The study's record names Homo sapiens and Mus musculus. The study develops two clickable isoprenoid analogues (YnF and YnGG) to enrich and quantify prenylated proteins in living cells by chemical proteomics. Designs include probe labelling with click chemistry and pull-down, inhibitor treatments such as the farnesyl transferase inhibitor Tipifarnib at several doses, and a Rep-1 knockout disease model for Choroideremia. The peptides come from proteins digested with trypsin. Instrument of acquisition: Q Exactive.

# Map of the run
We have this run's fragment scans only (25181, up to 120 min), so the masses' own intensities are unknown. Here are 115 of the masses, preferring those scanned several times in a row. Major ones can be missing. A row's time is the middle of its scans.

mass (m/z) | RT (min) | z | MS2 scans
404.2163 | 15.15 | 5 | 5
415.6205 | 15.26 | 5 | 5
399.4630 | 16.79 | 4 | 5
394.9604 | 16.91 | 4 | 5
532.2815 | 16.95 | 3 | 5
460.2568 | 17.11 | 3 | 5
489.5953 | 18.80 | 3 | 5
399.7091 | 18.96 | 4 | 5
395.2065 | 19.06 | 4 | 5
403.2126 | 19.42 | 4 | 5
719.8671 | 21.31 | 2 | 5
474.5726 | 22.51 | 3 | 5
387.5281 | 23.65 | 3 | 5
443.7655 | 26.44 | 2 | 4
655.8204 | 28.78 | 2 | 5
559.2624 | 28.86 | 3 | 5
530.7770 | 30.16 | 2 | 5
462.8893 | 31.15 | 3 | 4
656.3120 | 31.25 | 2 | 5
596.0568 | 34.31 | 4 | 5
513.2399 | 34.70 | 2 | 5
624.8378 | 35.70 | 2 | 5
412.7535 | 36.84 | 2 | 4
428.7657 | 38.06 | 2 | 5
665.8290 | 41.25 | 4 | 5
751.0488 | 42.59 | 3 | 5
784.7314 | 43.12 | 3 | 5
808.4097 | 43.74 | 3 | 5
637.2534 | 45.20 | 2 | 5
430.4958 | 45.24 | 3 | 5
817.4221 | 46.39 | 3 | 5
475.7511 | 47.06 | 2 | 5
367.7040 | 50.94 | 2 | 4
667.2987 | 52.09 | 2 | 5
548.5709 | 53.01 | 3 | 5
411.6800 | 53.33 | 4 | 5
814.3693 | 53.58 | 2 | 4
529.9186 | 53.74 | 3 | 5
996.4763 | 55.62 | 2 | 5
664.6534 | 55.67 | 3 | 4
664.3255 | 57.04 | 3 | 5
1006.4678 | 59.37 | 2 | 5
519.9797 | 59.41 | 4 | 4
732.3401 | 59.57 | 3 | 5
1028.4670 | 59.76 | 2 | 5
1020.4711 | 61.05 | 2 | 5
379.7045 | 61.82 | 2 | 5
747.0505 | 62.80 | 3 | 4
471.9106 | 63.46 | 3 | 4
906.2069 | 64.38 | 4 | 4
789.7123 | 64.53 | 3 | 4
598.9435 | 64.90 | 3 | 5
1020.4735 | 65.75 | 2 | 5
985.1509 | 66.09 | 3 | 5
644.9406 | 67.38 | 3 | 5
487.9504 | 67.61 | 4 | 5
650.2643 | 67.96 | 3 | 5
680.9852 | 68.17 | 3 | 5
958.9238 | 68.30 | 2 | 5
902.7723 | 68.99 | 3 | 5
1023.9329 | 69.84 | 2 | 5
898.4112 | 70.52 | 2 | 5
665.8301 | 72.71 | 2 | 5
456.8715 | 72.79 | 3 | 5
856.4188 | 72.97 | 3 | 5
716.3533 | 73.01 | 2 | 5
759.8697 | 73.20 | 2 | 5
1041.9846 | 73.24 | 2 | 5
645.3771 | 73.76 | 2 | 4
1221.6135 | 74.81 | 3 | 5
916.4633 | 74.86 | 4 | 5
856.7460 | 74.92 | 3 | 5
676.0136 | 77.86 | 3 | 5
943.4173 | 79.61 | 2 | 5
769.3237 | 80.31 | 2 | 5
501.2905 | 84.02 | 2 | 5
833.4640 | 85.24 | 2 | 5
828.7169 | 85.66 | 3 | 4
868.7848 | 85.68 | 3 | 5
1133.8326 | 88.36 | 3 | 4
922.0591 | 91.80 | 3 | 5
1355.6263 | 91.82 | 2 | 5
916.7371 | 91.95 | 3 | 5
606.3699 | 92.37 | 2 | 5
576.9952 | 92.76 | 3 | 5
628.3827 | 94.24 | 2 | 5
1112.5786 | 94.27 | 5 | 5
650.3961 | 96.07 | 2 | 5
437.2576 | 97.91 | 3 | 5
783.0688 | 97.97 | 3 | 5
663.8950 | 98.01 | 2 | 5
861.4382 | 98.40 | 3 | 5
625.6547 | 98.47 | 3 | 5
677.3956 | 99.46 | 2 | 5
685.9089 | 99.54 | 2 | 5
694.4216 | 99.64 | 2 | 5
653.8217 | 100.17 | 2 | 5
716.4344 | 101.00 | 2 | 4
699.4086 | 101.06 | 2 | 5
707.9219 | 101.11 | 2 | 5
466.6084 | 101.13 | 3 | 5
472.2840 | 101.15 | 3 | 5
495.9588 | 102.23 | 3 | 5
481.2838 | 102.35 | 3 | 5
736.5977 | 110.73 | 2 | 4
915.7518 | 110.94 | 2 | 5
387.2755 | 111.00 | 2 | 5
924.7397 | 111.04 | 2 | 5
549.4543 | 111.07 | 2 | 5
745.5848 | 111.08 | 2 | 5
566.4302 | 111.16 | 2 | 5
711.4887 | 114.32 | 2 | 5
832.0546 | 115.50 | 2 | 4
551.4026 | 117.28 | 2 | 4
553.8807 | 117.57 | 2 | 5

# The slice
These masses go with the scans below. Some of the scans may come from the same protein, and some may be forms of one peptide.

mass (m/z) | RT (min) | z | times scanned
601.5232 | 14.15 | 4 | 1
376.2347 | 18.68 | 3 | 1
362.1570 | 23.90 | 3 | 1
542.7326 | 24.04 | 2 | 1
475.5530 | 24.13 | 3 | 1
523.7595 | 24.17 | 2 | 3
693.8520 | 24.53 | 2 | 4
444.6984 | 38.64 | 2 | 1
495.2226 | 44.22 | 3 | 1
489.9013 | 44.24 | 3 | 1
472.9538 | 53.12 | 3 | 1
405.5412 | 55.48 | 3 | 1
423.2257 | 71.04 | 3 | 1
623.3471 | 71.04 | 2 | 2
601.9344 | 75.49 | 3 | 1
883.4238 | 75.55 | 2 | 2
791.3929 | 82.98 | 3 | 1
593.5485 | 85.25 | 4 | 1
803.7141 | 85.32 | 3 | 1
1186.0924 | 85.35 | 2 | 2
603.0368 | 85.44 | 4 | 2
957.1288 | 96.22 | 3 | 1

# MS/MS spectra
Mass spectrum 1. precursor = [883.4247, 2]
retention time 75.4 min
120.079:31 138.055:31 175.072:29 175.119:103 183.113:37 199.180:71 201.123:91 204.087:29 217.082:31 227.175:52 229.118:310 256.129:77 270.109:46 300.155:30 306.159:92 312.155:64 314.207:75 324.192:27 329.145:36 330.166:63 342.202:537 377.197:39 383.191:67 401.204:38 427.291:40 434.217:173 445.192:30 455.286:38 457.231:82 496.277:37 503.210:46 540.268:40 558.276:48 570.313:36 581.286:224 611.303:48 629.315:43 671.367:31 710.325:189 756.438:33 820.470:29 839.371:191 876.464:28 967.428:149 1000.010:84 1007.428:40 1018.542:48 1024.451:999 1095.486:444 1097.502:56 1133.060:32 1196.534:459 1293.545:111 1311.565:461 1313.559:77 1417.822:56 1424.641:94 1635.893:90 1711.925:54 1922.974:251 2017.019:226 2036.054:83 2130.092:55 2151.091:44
Sequence: LDILDTAGQEEFGAMR
Probability correct: 0.99
Also possible: none close
Ion assignments: 120.08 is imm(F); 175.12 is y1; 199.18 is int IL-CO; 201.12 is a2; 217.08 is int DT; 227.18 is int IL; 229.12 is b2; 306.16 is y2; 312.16 is int LDT-H2O; 314.21 is a3; 324.19 is b3-H2O; 330.17 is int LDT; 342.20 is b3; 377.20 is y3; 401.20 is int LDTA; 427.29 is a4; 434.22 is y4; 455.29 is b4; 457.23 is int DILD; 570.31 is b5; 581.29 is y5; 671.37 is b6; 710.33 is y6; 839.37 is y7; 967.43 is y8; 1007.43 is y9-NH3; 1024.45 is y9; 1095.49 is y10; 1196.53 is y11; 1293.55 is y12-H2O; 1311.57 is y12; 1424.64 is y13

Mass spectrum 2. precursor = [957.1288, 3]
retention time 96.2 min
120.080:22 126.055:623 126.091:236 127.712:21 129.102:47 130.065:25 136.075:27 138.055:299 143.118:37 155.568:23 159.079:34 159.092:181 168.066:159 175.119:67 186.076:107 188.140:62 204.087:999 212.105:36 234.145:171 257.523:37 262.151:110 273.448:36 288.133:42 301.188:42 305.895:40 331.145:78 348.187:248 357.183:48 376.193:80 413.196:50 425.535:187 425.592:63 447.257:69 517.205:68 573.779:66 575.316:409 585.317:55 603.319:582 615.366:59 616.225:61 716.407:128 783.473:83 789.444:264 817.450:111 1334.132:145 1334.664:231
Sequence: unidentified

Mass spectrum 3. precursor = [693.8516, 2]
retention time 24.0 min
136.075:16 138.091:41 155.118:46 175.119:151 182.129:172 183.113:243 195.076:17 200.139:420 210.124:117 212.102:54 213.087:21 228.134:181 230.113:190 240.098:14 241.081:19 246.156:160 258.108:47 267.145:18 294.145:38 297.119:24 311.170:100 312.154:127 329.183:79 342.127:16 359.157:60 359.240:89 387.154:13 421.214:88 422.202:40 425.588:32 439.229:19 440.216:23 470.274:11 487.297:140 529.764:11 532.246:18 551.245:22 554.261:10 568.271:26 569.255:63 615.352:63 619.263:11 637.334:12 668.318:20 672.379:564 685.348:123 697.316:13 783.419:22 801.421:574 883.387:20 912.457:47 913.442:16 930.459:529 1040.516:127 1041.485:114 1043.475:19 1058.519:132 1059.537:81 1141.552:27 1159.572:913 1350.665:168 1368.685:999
Sequence: QVTQEEGQQLAR
Probability correct: 0.99
Also possible: none close
Ion assignments: 175.12 is y1; 200.14 is a2; 210.12 is b2-H2O; 212.10 is int TQ-H2O; 228.13 is b2; 230.11 is int TQ; 240.10 is int QE-H2O; 246.16 is y2; 258.11 is int QE; 311.17 is b3-H2O; 312.15 is b3-NH3; 329.18 is b3; 359.16 is int TQE; 359.24 is y3; 387.15 is int QEE; 439.23 is b4-H2O; 440.22 is b4-NH3; 470.27 is y4-NH3; 487.30 is y4; 529.76 is y9^2+; 568.27 is b5-H2O; 569.26 is b5-NH3; 615.35 is y5; 672.38 is y6; 697.32 is b6-H2O; 801.42 is y7; 883.39 is b8-NH3; 912.46 is y8-H2O; 913.44 is y8-NH3; 930.46 is y8; 1040.52 is y9-H2O; 1058.52 is y9; 1141.55 is b10; 1159.57 is y10

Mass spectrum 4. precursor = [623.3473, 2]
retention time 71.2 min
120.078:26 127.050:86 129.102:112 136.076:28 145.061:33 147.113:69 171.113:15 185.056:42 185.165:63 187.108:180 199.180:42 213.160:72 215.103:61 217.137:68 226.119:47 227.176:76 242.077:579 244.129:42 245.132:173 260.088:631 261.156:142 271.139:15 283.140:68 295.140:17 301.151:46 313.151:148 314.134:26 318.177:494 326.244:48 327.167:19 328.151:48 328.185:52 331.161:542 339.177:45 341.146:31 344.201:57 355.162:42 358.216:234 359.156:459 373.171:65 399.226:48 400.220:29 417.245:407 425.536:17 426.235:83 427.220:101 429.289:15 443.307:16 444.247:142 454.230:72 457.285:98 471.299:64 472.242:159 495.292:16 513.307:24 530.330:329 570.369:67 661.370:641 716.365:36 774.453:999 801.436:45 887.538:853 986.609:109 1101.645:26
Sequence: GSDVIIMLVGNK
Probability correct: 0.99
Also possible: none close
Ion assignments: 127.05 is b2-H2O; 129.10 is y1-H2O; 145.06 is b2; 147.11 is y1; 185.17 is int VI-CO; 187.11 is int DV-CO; 199.18 is int II-CO; 213.16 is int VI; 215.10 is int DV; 217.14 is int IM-CO; 227.18 is int II; 242.08 is b3-H2O; 244.13 is y2-NH3; 245.13 is int IM; 260.09 is b3; 261.16 is y2; 271.14 is int VGN; 301.15 is y3-NH3; 318.18 is y3; 326.24 is int VII; 328.19 is int DVI; 331.16 is a4; 341.15 is b4-H2O; 344.20 is int MLV; 358.22 is int IIM; 359.16 is b4; 400.22 is y4-NH3; 417.25 is y4; 444.25 is a5; 454.23 is b5-H2O; 457.29 is int VIIM; 471.30 is int IIML; 472.24 is b5; 513.31 is y5-NH3; 530.33 is y5; 661.37 is y6; 716.37 is b7; 774.45 is y7; 887.54 is y8; 986.61 is y9

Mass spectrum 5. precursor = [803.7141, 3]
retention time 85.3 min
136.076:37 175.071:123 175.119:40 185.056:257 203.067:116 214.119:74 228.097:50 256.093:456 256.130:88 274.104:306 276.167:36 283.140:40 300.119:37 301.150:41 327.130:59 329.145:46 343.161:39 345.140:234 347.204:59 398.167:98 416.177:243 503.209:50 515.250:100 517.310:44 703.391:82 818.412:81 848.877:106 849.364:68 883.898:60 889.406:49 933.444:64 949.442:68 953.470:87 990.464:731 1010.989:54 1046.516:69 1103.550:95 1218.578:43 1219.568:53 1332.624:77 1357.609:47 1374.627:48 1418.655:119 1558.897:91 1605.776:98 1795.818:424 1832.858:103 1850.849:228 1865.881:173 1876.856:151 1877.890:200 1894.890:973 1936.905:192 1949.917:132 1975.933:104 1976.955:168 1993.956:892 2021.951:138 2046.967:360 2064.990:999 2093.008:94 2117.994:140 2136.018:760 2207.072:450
Sequence: DSAAAVVVYDITNVNSFQQTTK, carrying a calcium ion in place of two protons (+37.947 Da) at an undetermined site
Probability correct: 0.40
Also possible: none close
Ion assignments: 136.08 is imm(Y); 175.07 is a2; 185.06 is b2-H2O; 203.07 is b2; 214.12 is int NV; 256.09 is b3-H2O; 274.10 is b3; 283.14 is int VNS-H2O; 301.15 is int VNS; 327.13 is b4-H2O; 345.14 is b4; 398.17 is b5-H2O; 416.18 is b5; 515.25 is b6; 848.88 is y14^2+; 889.41 is y15-H2O^2+; 953.47 is y8; 1795.82 is y15; 1894.89 is y16; 1975.93 is y17-H2O; 1993.96 is y17; 2046.97 is y18-H2O; 2064.99 is y18; 2136.02 is y19; 2207.07 is y20

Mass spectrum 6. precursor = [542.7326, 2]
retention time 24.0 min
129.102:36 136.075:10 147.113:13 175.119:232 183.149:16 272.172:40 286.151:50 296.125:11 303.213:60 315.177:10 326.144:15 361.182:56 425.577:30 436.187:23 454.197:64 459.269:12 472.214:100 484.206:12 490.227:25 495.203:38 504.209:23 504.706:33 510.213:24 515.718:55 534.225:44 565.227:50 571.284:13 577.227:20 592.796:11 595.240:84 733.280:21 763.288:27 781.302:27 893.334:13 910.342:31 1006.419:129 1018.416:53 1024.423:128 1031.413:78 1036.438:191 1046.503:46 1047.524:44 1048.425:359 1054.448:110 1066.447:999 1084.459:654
Sequence: QVSIEEGER, carrying a calcium ion in place of two protons (+37.947 Da) at an undetermined site
Probability correct: 0.90
Also possible: none close
Ion assignments: 175.12 is y1; 286.15 is y2-H2O; 361.18 is y3; 472.21 is y4-H2O; 490.23 is y4; 577.23 is b5-H2O; 595.24 is b5; 763.29 is b7-H2O; 781.30 is b7; 910.34 is b8; 1084.46 is parent

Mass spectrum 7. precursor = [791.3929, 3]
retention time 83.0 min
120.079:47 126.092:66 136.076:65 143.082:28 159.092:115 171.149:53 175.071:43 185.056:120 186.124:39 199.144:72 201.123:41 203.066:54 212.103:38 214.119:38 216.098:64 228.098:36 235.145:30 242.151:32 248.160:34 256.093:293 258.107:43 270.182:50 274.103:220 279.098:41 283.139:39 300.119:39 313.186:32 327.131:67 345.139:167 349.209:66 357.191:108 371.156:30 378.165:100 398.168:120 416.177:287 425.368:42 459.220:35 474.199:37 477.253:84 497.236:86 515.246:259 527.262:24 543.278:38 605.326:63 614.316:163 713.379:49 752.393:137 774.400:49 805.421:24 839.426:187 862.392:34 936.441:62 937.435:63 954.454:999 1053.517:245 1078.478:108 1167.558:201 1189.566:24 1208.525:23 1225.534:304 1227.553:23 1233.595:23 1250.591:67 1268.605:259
Sequence: DSAAAVVVYDITNVN(deam)SFQQTTK
Probability correct: 0.99
Also possible: none close
Ion assignments: 120.08 is imm(F); 136.08 is imm(Y); 143.08 is int AA; 171.15 is int VV-CO; 175.07 is a2; 185.06 is b2-H2O; 186.12 is int NV-CO; 199.14 is int VV; 203.07 is b2; 214.12 is int NV; 216.10 is int TN; 242.15 is int AAV; 248.16 is y2; 256.09 is b3-H2O; 270.18 is int AVV; 274.10 is b3; 279.10 is int YD; 313.19 is int AAAV; 327.13 is b4-H2O; 345.14 is b4; 349.21 is y3; 378.17 is int VYD; 398.17 is b5-H2O; 416.18 is b5; 459.22 is int QQTT; 497.24 is b6-H2O; 515.25 is b6; 527.26 is y9^2+; 605.33 is y5; 614.32 is b7; 713.38 is b8; 752.39 is y6; 839.43 is y7; 936.44 is y8-H2O; 937.44 is y8-NH3; 954.45 is y8; 1053.52 is y9; 1167.56 is y10; 1250.59 is y11-H2O; 1268.61 is y11

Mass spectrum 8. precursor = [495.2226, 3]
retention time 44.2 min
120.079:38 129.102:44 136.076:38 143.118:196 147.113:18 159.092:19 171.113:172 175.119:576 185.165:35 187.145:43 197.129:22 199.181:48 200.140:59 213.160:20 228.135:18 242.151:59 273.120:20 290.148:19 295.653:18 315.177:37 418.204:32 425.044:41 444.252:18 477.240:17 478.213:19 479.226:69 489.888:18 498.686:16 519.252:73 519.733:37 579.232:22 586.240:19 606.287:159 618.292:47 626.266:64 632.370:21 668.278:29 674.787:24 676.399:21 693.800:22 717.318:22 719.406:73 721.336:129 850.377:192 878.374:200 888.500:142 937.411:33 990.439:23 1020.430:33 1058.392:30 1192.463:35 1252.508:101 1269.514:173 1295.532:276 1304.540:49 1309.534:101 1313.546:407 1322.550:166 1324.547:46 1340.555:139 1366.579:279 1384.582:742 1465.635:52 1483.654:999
Sequence: VAAALPGMESTQDR plus a calcium ion in place of two protons (+37.947 Da), site not determined
Probability correct: 0.90
Also possible: none close
Ion assignments: 143.12 is a2; 171.11 is b2; 175.12 is y1; 242.15 is b3; 273.12 is y2-NH3; 290.15 is y2; 418.20 is y3; 519.25 is y4; 586.24 is y10^2+; 606.29 is y5; 850.38 is a9; 878.37 is b9; 1058.39 is y9; 1295.53 is y12-H2O; 1309.53 is b13; 1313.55 is y12; 1366.58 is y13-H2O; 1384.58 is y13; 1483.65 is parent

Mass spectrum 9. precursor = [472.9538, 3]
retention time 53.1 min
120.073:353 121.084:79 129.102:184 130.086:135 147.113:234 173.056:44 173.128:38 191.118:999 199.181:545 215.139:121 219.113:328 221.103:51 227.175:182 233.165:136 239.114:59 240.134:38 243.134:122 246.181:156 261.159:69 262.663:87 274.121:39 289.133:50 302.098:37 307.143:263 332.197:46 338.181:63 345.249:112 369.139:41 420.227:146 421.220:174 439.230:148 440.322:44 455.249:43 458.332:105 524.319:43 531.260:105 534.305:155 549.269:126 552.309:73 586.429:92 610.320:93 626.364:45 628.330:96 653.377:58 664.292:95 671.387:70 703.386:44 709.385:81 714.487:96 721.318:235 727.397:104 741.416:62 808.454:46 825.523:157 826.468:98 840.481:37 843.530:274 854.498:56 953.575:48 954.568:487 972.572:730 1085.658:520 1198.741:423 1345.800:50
Sequence: AFLIEEQKIVVK
Probability correct: 0.99
Also possible: none close
Ion assignments: 129.10 is y1-H2O; 130.09 is y1-NH3; 147.11 is y1; 173.13 is y3^2+; 191.12 is a2; 199.18 is int LI-CO; 215.14 is int IE-CO; 219.11 is b2; 227.18 is int LI; 233.17 is int FL-CO; 243.13 is int IE; 246.18 is y2; 261.16 is int FL; 332.20 is b3; 345.25 is y3; 440.32 is y4-H2O; 458.33 is y4; 586.43 is y5; 714.49 is y6; 825.52 is y7-H2O; 843.53 is y7; 954.57 is y8-H2O; 972.57 is y8; 1085.66 is y9; 1198.74 is y10; 1345.80 is y11
Likely co-fragmented peptide: SLHTLFGDELC(cam)K, charge 3, m/z 473.90; its peaks: 307.14 is y2; 338.18 is b3; 420.23 is y3; 439.23 is b4; 549.27 is y4; 721.32 is y6

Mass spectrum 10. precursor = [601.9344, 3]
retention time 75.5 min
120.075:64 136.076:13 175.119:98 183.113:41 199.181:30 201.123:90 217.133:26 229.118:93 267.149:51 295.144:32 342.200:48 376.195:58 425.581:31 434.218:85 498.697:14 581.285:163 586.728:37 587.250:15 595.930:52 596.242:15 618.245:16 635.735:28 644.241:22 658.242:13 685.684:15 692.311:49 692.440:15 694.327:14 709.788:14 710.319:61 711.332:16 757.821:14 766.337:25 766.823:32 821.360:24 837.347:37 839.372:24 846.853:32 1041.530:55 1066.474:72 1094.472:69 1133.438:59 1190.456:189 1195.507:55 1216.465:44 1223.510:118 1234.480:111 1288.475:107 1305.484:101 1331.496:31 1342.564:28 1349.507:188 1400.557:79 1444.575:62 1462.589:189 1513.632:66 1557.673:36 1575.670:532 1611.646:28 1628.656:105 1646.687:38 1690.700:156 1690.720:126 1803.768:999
Against scan 1, the neutral mass is about 37.95 Da heavier. Shared peaks include scan 1's b2, b3, y1, y4, y5 and y6. Moved by the same mass: scan 1's y10 to 1133.44, y11 to 1234.48, y12 to 1349.51, y13 to 1462.59.
Sequence: LDILDTAGQEEFGAMR with a calcium ion in place of two protons (+37.947 Da) (unlocalised)
Probability correct: 0.90
Also possible: none close
Ion assignments: 175.12 is y1; 201.12 is a2; 229.12 is b2; 342.20 is b3; 434.22 is y4; 581.29 is y5; 595.93 is parent-H2O^3+; 692.31 is y6-H2O; 710.32 is y6; 837.35 is y15-NH3^2+; 1066.47 is a10; 1094.47 is b10; 1133.44 is y10; 1195.51 is a11; 1216.47 is y11-H2O; 1223.51 is b11; 1234.48 is y11; 1331.50 is y12-H2O; 1349.51 is y12; 1444.58 is y13-H2O; 1462.59 is y13; 1557.67 is y14-H2O; 1575.67 is y14; 1611.65 is b15-H2O; 1690.70 is y15

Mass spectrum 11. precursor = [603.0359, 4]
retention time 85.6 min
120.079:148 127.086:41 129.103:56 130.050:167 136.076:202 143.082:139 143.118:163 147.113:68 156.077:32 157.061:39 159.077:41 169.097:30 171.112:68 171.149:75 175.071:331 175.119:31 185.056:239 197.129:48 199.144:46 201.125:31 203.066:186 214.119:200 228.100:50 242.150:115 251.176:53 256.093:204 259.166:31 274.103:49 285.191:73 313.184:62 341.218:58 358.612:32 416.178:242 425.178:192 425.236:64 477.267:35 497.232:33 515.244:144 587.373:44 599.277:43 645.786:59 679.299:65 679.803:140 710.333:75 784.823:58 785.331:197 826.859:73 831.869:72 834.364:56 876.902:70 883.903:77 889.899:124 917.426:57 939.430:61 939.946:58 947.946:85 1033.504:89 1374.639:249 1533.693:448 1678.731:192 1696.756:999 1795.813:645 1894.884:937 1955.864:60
Sequence: DSAAAVVVYDITNVNSFQQTTK with a calcium ion in place of two protons (+37.947 Da) (unlocalised)
Probability correct: 0.40
Also possible: none close
Ion assignments: 120.08 is imm(F); 129.10 is y1-H2O; 136.08 is imm(Y); 143.08 is int AA; 143.12 is int AV-CO; 147.11 is y1; 159.08 is int SA; 171.11 is int AV; 171.15 is int VV-CO; 175.07 is a2; 185.06 is b2-H2O; 199.14 is int VV; 203.07 is b2; 214.12 is int NV; 242.15 is int AAV; 256.09 is b3-H2O; 274.10 is b3; 313.18 is int AAAV; 341.22 is int AAVV; 416.18 is b5; 477.27 is y4; 497.23 is b6-H2O; 515.24 is b6; 889.90 is y15-NH3^2+; 939.43 is y16-NH3^2+; 947.95 is y16^2+; 1533.69 is y13; 1678.73 is y14-H2O; 1696.76 is y14; 1795.81 is y15; 1894.88 is y16

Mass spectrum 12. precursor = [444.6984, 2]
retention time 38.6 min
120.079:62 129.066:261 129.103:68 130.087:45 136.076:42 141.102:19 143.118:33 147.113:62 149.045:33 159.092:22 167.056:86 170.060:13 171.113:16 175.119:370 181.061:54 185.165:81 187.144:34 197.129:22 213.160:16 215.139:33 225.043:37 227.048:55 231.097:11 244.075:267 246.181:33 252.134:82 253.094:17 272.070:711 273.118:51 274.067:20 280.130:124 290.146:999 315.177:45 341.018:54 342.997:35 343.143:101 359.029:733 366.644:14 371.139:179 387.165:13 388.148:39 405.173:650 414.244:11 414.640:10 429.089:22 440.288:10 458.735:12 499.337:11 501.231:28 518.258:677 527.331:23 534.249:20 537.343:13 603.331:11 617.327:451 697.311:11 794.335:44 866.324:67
Sequence: (pyro)-QC(cam)VIDDR
Probability correct: 0.99
Also possible: none close
Ion assignments: 175.12 is y1; 185.17 is int VI-CO; 213.16 is int VI; 244.08 is a2; 272.07 is b2; 273.12 is y2-NH3; 290.15 is y2; 343.14 is a3; 371.14 is b3; 387.17 is y3-H2O; 388.15 is y3-NH3; 405.17 is y3; 501.23 is y4-NH3; 518.26 is y4; 617.33 is y5

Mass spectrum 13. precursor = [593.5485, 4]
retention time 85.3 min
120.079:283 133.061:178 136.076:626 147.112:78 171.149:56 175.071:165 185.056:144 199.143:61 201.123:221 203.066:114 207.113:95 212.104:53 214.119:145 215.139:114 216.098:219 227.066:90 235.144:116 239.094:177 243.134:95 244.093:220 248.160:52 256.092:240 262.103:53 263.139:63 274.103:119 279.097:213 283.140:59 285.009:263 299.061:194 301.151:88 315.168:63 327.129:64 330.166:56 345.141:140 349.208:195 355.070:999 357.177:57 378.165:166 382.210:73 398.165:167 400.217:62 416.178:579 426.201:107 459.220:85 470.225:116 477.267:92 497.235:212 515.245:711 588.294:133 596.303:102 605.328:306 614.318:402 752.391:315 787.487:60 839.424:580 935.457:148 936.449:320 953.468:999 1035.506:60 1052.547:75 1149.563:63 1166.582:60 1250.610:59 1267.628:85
Compared with scan 7, this peptide measures about 0.99 Da lighter. Shared peaks include that scan's b5, b6, b7, y2, y3, y5, y6 and y7. Shifted by that mass: that scan's y8 to 953.47, y9 to 1052.55, y10 to 1166.58, y11 to 1267.63.
Sequence: DSAAAVVVYDITNVNSFQQTTK
Probability correct: 0.99
Also possible: none close
Ion assignments: 120.08 is imm(F); 136.08 is imm(Y); 147.11 is y1; 171.15 is int VV-CO; 175.07 is a2; 185.06 is b2-H2O; 199.14 is int VV; 203.07 is b2; 214.12 is int NV; 215.14 is int IT; 216.10 is int TN; 235.14 is int VY-CO; 248.16 is y2; 256.09 is b3-H2O; 263.14 is int VY; 274.10 is b3; 279.10 is int YD; 283.14 is int VNS-H2O; 301.15 is int VNS; 315.17 is int TNV; 327.13 is b4-H2O; 330.17 is int DIT; 345.14 is b4; 349.21 is y3; 378.17 is int VYD; 398.17 is b5-H2O; 416.18 is b5; 459.22 is int QQTT; 477.27 is y4; 497.24 is b6-H2O; 515.25 is b6; 588.29 is y5-NH3; 596.30 is b7-H2O; 605.33 is y5; 614.32 is b7; 752.39 is y6; 839.42 is y7; 935.46 is y8-H2O; 936.45 is y8-NH3; 953.47 is y8; 1035.51 is y9-NH3; 1052.55 is y9; 1149.56 is y10-NH3; 1166.58 is y10; 1250.61 is y11-NH3; 1267.63 is y11

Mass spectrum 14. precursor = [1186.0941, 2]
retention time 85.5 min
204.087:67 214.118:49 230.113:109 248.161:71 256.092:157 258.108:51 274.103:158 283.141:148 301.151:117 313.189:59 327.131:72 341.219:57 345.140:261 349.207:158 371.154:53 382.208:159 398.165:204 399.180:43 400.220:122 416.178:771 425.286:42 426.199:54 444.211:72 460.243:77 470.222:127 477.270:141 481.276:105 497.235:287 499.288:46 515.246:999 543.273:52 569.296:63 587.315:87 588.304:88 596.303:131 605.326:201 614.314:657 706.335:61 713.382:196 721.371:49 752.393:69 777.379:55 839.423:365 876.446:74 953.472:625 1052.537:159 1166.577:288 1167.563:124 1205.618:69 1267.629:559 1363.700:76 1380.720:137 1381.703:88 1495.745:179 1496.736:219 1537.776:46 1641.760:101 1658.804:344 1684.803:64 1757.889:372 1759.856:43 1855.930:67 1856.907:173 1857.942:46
The same neutral mass as scan 13, in a different charge state and at about the same time. Shared peaks include that scan's y4, y5, y6, y7, y8, y9, y10 and y11.
Sequence: DSAAAVVVYDITNVNSFQQTTK
Probability correct: 0.99
Also possible: none close
Ion assignments: 214.12 is int NV; 230.11 is int QT; 248.16 is y2; 256.09 is b3-H2O; 274.10 is b3; 283.14 is int VNS-H2O; 301.15 is int VNS; 313.19 is int AAAV; 327.13 is b4-H2O; 341.22 is int AAVV; 345.14 is b4; 349.21 is y3; 398.17 is b5-H2O; 416.18 is b5; 444.21 is int DITN; 460.24 is y4-NH3; 477.27 is y4; 497.24 is b6-H2O; 515.25 is b6; 587.32 is y5-H2O; 588.30 is y5-NH3; 596.30 is b7-H2O; 605.33 is y5; 614.31 is b7; 713.38 is b8; 752.39 is y6; 839.42 is y7; 876.45 is b9; 953.47 is y8; 1052.54 is y9; 1166.58 is y10; 1267.63 is y11; 1380.72 is y12; 1495.75 is y13; 1496.74 is y13 isotope; 1641.76 is y14-NH3; 1658.80 is y14

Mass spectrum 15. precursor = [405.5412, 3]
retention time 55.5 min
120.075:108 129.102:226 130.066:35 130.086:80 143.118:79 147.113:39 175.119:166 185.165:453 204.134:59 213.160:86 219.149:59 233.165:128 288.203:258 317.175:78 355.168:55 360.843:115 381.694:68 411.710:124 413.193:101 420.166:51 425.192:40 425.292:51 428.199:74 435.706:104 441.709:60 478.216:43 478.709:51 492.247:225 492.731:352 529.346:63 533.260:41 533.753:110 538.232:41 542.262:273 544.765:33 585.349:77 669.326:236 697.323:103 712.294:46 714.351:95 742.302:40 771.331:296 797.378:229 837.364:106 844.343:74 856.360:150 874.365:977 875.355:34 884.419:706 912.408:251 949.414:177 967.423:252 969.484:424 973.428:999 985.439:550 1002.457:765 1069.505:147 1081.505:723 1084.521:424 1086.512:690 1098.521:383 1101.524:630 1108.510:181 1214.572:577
Sequence: LVFLGEQSVGK + a calcium ion in place of two protons (+37.947 Da) (site open)
Probability correct: 0.90
Also possible: none close
Ion assignments: 129.10 is y1-H2O; 130.09 is y1-NH3; 147.11 is y1; 185.17 is a2; 204.13 is y2; 213.16 is b2; 428.20 is y8^2+; 492.73 is y9-H2O^2+; 542.26 is y10-H2O^2+; 669.33 is a6; 697.32 is b6; 742.30 is y7; 884.42 is a8; 912.41 is b8; 985.44 is y9-NH3; 1002.46 is y9; 1101.52 is y10

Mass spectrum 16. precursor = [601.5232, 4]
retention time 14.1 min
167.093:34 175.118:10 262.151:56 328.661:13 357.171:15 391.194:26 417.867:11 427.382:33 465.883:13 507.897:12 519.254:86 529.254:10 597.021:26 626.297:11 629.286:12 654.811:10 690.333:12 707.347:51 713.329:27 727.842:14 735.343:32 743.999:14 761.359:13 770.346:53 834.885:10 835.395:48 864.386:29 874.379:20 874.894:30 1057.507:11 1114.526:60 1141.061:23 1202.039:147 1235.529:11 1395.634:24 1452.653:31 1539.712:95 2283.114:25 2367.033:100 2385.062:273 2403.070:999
Sequence: SSSRGPYESGSGH(cam)SSGLGHQESR
Probability correct: 0.75
Also possible: none close
Ion assignments: 175.12 is y1; 262.15 is y2; 328.66 is y5^2+; 357.17 is y6^2+; 391.19 is y3; 417.87 is y11^3+; 465.88 is y13^3+; 519.25 is y4; 529.25 is y10^2+; 597.02 is parent-H2O^4+; 626.30 is y11^2+; 654.81 is y12^2+; 707.35 is a7; 713.33 is y6; 735.34 is b7; 770.35 is y15^2+; 834.89 is y16^2+; 864.39 is b8; 874.38 is b18^2+; 1057.51 is y10; 1202.04 is parent^2+; 1395.63 is y13; 1452.65 is y14; 1539.71 is y15; 2403.07 is parent

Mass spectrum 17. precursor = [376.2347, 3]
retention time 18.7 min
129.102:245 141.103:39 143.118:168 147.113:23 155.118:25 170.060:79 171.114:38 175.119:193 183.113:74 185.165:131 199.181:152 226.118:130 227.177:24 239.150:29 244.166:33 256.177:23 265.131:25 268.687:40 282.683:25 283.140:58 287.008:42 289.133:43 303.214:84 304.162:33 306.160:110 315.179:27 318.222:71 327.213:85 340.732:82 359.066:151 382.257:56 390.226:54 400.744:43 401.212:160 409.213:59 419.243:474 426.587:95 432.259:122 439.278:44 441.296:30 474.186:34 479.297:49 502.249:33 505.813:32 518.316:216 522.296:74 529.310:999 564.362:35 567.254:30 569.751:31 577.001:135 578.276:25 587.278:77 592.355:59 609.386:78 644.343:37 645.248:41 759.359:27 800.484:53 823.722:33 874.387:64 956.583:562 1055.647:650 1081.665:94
Sequence: AVRPK(cam)VLMR
Probability correct: 0.75
Also possible: none close
Ion assignments: 143.12 is a2; 171.11 is b2; 175.12 is y1; 256.18 is int VR; 289.13 is y2-NH3; 306.16 is y2; 327.21 is b3; 400.74 is y6^2+; 419.24 is y3; 439.28 is int RPK(cam); 518.32 is y4; 592.36 is b5-NH3; 609.39 is b5; 800.48 is y6; 956.58 is y7; 1055.65 is y8

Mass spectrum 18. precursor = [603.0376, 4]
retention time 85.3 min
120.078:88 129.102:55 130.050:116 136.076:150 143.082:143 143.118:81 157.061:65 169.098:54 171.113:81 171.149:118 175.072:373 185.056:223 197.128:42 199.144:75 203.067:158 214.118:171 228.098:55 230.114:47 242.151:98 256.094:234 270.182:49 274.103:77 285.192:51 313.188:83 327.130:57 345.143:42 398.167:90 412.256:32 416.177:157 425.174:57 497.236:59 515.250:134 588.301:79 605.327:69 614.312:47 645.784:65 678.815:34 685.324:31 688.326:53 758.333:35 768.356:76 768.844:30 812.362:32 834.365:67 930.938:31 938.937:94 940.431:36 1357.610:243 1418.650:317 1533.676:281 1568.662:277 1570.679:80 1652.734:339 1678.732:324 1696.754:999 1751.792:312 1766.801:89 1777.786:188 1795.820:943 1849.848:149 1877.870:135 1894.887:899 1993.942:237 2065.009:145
Relative to scan 14, the neutral mass is about 37.95 Da heavier. The peaks in common include scan 14's b3, b4, b5, b6, b7 and y5. Shifted by that mass: scan 14's y13 to 1533.68, y14 to 1696.75.
Sequence: DSAAAVVVYDITNVNSFQQTTK with a calcium ion in place of two protons (+37.947 Da); the site is not settled
Probability correct: 0.90
Also possible: none close
Ion assignments: 129.10 is y1-H2O; 136.08 is imm(Y); 143.08 is int AA; 143.12 is int AV-CO; 171.11 is int AV; 171.15 is int VV-CO; 175.07 is a2; 185.06 is b2-H2O; 199.14 is int VV; 203.07 is b2; 214.12 is int NV; 230.11 is int QT; 242.15 is int AAV; 256.09 is b3-H2O; 270.18 is int AVV; 274.10 is b3; 313.19 is int AAAV; 327.13 is b4-H2O; 345.14 is b4; 398.17 is b5-H2O; 416.18 is b5; 497.24 is b6-H2O; 515.25 is b6; 588.30 is y5-NH3; 605.33 is y5; 614.31 is b7; 758.33 is y13-H2O^2+; 938.94 is y16-H2O^2+; 1357.61 is b13; 1533.68 is y13; 1570.68 is b15; 1678.73 is y14-H2O; 1696.75 is y14; 1777.79 is y15-H2O; 1795.82 is y15; 1877.87 is y16-NH3; 1894.89 is y16; 1993.94 is y17; 2065.01 is y18

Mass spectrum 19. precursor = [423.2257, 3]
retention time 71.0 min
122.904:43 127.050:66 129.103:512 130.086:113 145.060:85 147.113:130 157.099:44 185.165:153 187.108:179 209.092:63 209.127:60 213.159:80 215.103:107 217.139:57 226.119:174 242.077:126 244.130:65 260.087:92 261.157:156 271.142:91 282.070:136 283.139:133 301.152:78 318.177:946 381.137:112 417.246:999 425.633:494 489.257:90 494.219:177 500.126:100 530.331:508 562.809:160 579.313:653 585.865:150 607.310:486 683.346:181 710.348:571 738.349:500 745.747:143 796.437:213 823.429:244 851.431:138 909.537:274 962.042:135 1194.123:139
Against scan 4, this peptide measures about 21.98 Da heavier. Recurring here: that scan's b2, y1, y2, y3, y4 and y5. Moved by the same mass: scan 4's b3 to 282.07, b4 to 381.14, b5 to 494.22, b7 to 738.35.
Sequence: GSDVIIMLVGNK, carrying a sodium ion in place of a proton (+21.982 Da) at an undetermined site
Probability correct: 0.90
Also possible: none close
Ion assignments: 127.05 is b2-H2O; 129.10 is y1-H2O; 130.09 is y1-NH3; 145.06 is b2; 147.11 is y1; 185.17 is int VI-CO; 209.13 is y4^2+; 213.16 is int VI; 244.13 is y2-NH3; 261.16 is y2; 271.14 is int VGN; 282.07 is b3; 301.15 is y3-NH3; 318.18 is y3; 381.14 is b4; 417.25 is y4; 494.22 is b5; 530.33 is y5; 579.31 is a6; 607.31 is b6; 710.35 is a7; 738.35 is b7; 851.43 is b8

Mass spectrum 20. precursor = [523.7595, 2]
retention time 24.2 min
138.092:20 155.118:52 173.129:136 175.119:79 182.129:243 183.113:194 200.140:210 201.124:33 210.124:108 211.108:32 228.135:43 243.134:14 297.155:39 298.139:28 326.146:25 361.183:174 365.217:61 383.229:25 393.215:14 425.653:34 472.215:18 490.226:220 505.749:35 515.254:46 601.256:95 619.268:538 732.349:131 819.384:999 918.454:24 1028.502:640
Compared with scan 6, this peptide measures about 37.95 Da lighter. The peaks in common include that scan's y1, y3 and y4.
Sequence: QVSIEEGER
Probability correct: 0.99
Also possible: none close
Ion assignments: 173.13 is int SI-CO; 175.12 is y1; 183.11 is int SI-H2O; 200.14 is a2; 201.12 is int SI; 210.12 is b2-H2O; 211.11 is b2-NH3; 228.14 is b2; 243.13 is int IE; 297.16 is b3-H2O; 298.14 is b3-NH3; 361.18 is y3; 472.22 is y4-H2O; 490.23 is y4; 601.26 is y5-H2O; 619.27 is y5; 732.35 is y6; 819.38 is y7; 918.45 is y8

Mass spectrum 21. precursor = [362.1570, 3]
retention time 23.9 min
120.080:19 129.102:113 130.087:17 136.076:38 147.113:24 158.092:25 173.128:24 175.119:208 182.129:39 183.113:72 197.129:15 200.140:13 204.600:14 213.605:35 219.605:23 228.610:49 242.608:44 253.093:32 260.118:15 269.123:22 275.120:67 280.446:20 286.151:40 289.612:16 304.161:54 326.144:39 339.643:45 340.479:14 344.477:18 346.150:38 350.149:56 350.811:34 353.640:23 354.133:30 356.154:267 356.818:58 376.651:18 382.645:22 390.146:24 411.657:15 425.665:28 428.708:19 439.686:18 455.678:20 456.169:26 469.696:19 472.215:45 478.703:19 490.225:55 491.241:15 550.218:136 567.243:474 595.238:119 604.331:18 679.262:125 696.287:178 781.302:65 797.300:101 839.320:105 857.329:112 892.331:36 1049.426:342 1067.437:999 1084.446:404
The same neutral mass as scan 6, at another charge and at about the same time. Shared peaks include that scan's b5, b7, y1 and y4.
Sequence: QVSIEEGER with a calcium ion in place of two protons (+37.947 Da) (unlocalised)
Probability correct: 0.90
Also possible: none close
Ion assignments: 158.09 is y1-NH3; 175.12 is y1; 200.14 is a2; 286.15 is y2-H2O; 304.16 is y2; 356.15 is parent-H2O^3+; 376.65 is y6-H2O^2+; 469.70 is y8-H2O^2+; 472.22 is y4-H2O; 478.70 is y8^2+; 490.23 is y4; 567.24 is a5; 595.24 is b5; 781.30 is b7; 839.32 is y7-H2O; 857.33 is y7; 892.33 is b8-H2O

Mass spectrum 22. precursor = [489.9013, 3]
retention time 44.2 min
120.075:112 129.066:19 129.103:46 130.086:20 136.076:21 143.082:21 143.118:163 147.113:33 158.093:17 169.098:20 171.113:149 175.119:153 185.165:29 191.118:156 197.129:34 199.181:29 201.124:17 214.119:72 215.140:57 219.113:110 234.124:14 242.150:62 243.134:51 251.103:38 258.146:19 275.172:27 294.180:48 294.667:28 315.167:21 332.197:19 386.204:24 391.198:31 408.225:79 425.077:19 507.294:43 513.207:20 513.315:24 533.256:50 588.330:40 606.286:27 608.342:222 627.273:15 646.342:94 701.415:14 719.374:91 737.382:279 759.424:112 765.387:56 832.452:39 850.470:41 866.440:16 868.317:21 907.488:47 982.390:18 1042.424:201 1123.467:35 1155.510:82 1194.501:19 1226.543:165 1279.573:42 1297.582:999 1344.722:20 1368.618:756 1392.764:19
Against scan 8, this peptide measures about 15.96 Da lighter. The peaks in common include that scan's b2, b3, y1 and y5. Shifted by that mass: that scan's y9 to 1042.42, y12 to 1297.58, y13 to 1368.62.
Sequence: VAAALPGMESTQDR, carrying a sodium ion in place of a proton (+21.982 Da) at an undetermined site
Probability correct: 0.90
Also possible: none close
Ion assignments: 143.08 is int AA; 143.12 is a2; 158.09 is y1-NH3; 171.11 is b2; 175.12 is y1; 214.12 is int AAA; 242.15 is b3; 513.21 is y9-NH3^2+; 606.29 is y5; 1042.42 is y9; 1155.51 is y10; 1226.54 is y11; 1279.57 is y12-H2O; 1297.58 is y12; 1368.62 is y13

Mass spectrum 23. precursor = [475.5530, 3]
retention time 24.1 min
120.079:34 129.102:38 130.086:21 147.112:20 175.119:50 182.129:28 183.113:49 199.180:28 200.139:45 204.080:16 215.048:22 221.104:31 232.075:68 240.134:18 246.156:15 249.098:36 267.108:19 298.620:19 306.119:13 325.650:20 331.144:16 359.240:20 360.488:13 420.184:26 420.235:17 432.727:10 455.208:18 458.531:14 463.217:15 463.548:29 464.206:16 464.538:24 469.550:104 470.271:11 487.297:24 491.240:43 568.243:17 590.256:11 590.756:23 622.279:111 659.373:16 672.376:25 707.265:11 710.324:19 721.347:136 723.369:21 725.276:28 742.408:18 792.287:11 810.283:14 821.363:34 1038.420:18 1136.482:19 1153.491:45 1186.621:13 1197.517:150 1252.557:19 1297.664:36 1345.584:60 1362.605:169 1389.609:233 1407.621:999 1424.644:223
Against scan 3, this peptide measures about 37.95 Da heavier. The peaks in common include that scan's y1, y2, y3, y4 and y6. Moved by the same mass: scan 3's y10 to 1197.52.
Sequence: QVTQEEGQQLAR + a calcium ion in place of two protons (+37.947 Da) (site open)
Probability correct: 0.75
Also possible: none close
Ion assignments: 175.12 is y1; 200.14 is a2; 246.16 is y2; 359.24 is y3; 420.18 is y7^2+; 469.55 is parent-H2O^3+; 470.27 is y4-NH3; 487.30 is y4; 590.26 is y10-H2O^2+; 672.38 is y6; 792.29 is b7-H2O; 810.28 is b7; 821.36 is y7-H2O; 1197.52 is y10; 1424.64 is parent

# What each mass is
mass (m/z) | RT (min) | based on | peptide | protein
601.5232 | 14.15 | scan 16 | SSSRGPYESGSGH(cam)SSGLGHQESR (uncertain) | HRNR, a contaminant, if the peptide is right
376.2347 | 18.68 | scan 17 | AVRPK(cam)VLMR (uncertain) | RPL34, if the peptide is right
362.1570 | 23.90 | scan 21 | QVSIEEGER, carrying a calcium ion in place of two protons (+37.947 Da) at an undetermined site | RAB6A (or a close relative)
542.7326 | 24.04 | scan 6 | QVSIEEGER plus a calcium ion in place of two protons (+37.947 Da), site not determined | RAB6A (or a close relative)
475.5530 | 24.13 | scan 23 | QVTQEEGQQLAR with a calcium ion in place of two protons (+37.947 Da); the site is not settled (uncertain) | RRAS2, if the peptide is right
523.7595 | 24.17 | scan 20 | QVSIEEGER | RAB6A (or a close relative)
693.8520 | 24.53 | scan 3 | QVTQEEGQQLAR | RRAS2
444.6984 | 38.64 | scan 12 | (pyro)-QC(cam)VIDDR | RRAS2
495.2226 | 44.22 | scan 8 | VAAALPGMESTQDR, carrying a calcium ion in place of two protons (+37.947 Da) at an undetermined site | RAB6A
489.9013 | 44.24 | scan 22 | VAAALPGMESTQDR with a sodium ion in place of a proton (+21.982 Da); the site is not settled | RAB6A
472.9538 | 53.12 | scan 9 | AFLIEEQKIVVK | RPL34
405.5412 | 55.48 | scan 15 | LVFLGEQSVGK + a calcium ion in place of two protons (+37.947 Da) (site open) | RAB6A (or a close relative)
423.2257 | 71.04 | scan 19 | GSDVIIMLVGNK with a sodium ion in place of a proton (+21.982 Da) (unlocalised) | RAB6A (or a close relative)
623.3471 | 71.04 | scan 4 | GSDVIIMLVGNK | RAB6A (or a close relative)
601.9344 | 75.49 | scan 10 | LDILDTAGQEEFGAMR and a calcium ion in place of two protons (+37.947 Da), position not fixed by the fragments | RRAS2 (or a close relative)
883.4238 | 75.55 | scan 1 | LDILDTAGQEEFGAMR | RRAS2 (or a close relative)
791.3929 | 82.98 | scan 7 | DSAAAVVVYDITNVN(deam)SFQQTTK | a variant or close relative of RAB6A
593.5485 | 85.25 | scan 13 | DSAAAVVVYDITNVNSFQQTTK | a variant or close relative of RAB6A
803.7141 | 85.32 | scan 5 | DSAAAVVVYDITNVNSFQQTTK plus a calcium ion in place of two protons (+37.947 Da), site not determined (only a guess) | a variant or close relative of RAB6A, if the peptide is right
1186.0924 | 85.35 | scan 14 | DSAAAVVVYDITNVNSFQQTTK | a variant or close relative of RAB6A
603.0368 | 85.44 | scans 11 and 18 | DSAAAVVVYDITNVNSFQQTTK and a calcium ion in place of two protons (+37.947 Da), position not fixed by the fragments | a variant or close relative of RAB6A
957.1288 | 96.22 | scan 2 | unknown | -

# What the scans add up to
- Scans 1, 3, 10 and 12: 3 peptides of Ras-related protein R-Ras2 (RRAS2, P62070). These scans cover residues 54-60, 64-79 and 136-147 of its 204 residues. 1 of the peptides could also come from a close relative. Scan 23 may belong here too.
- Scans 4, 6, 7, 8, 13, 14, 15, 18, 19, 20, 21 and 22: 5 peptides of Ras-related protein Rab-6A (RAB6A, P20340) or of its close relatives. Scans 5 and 11 may belong here too.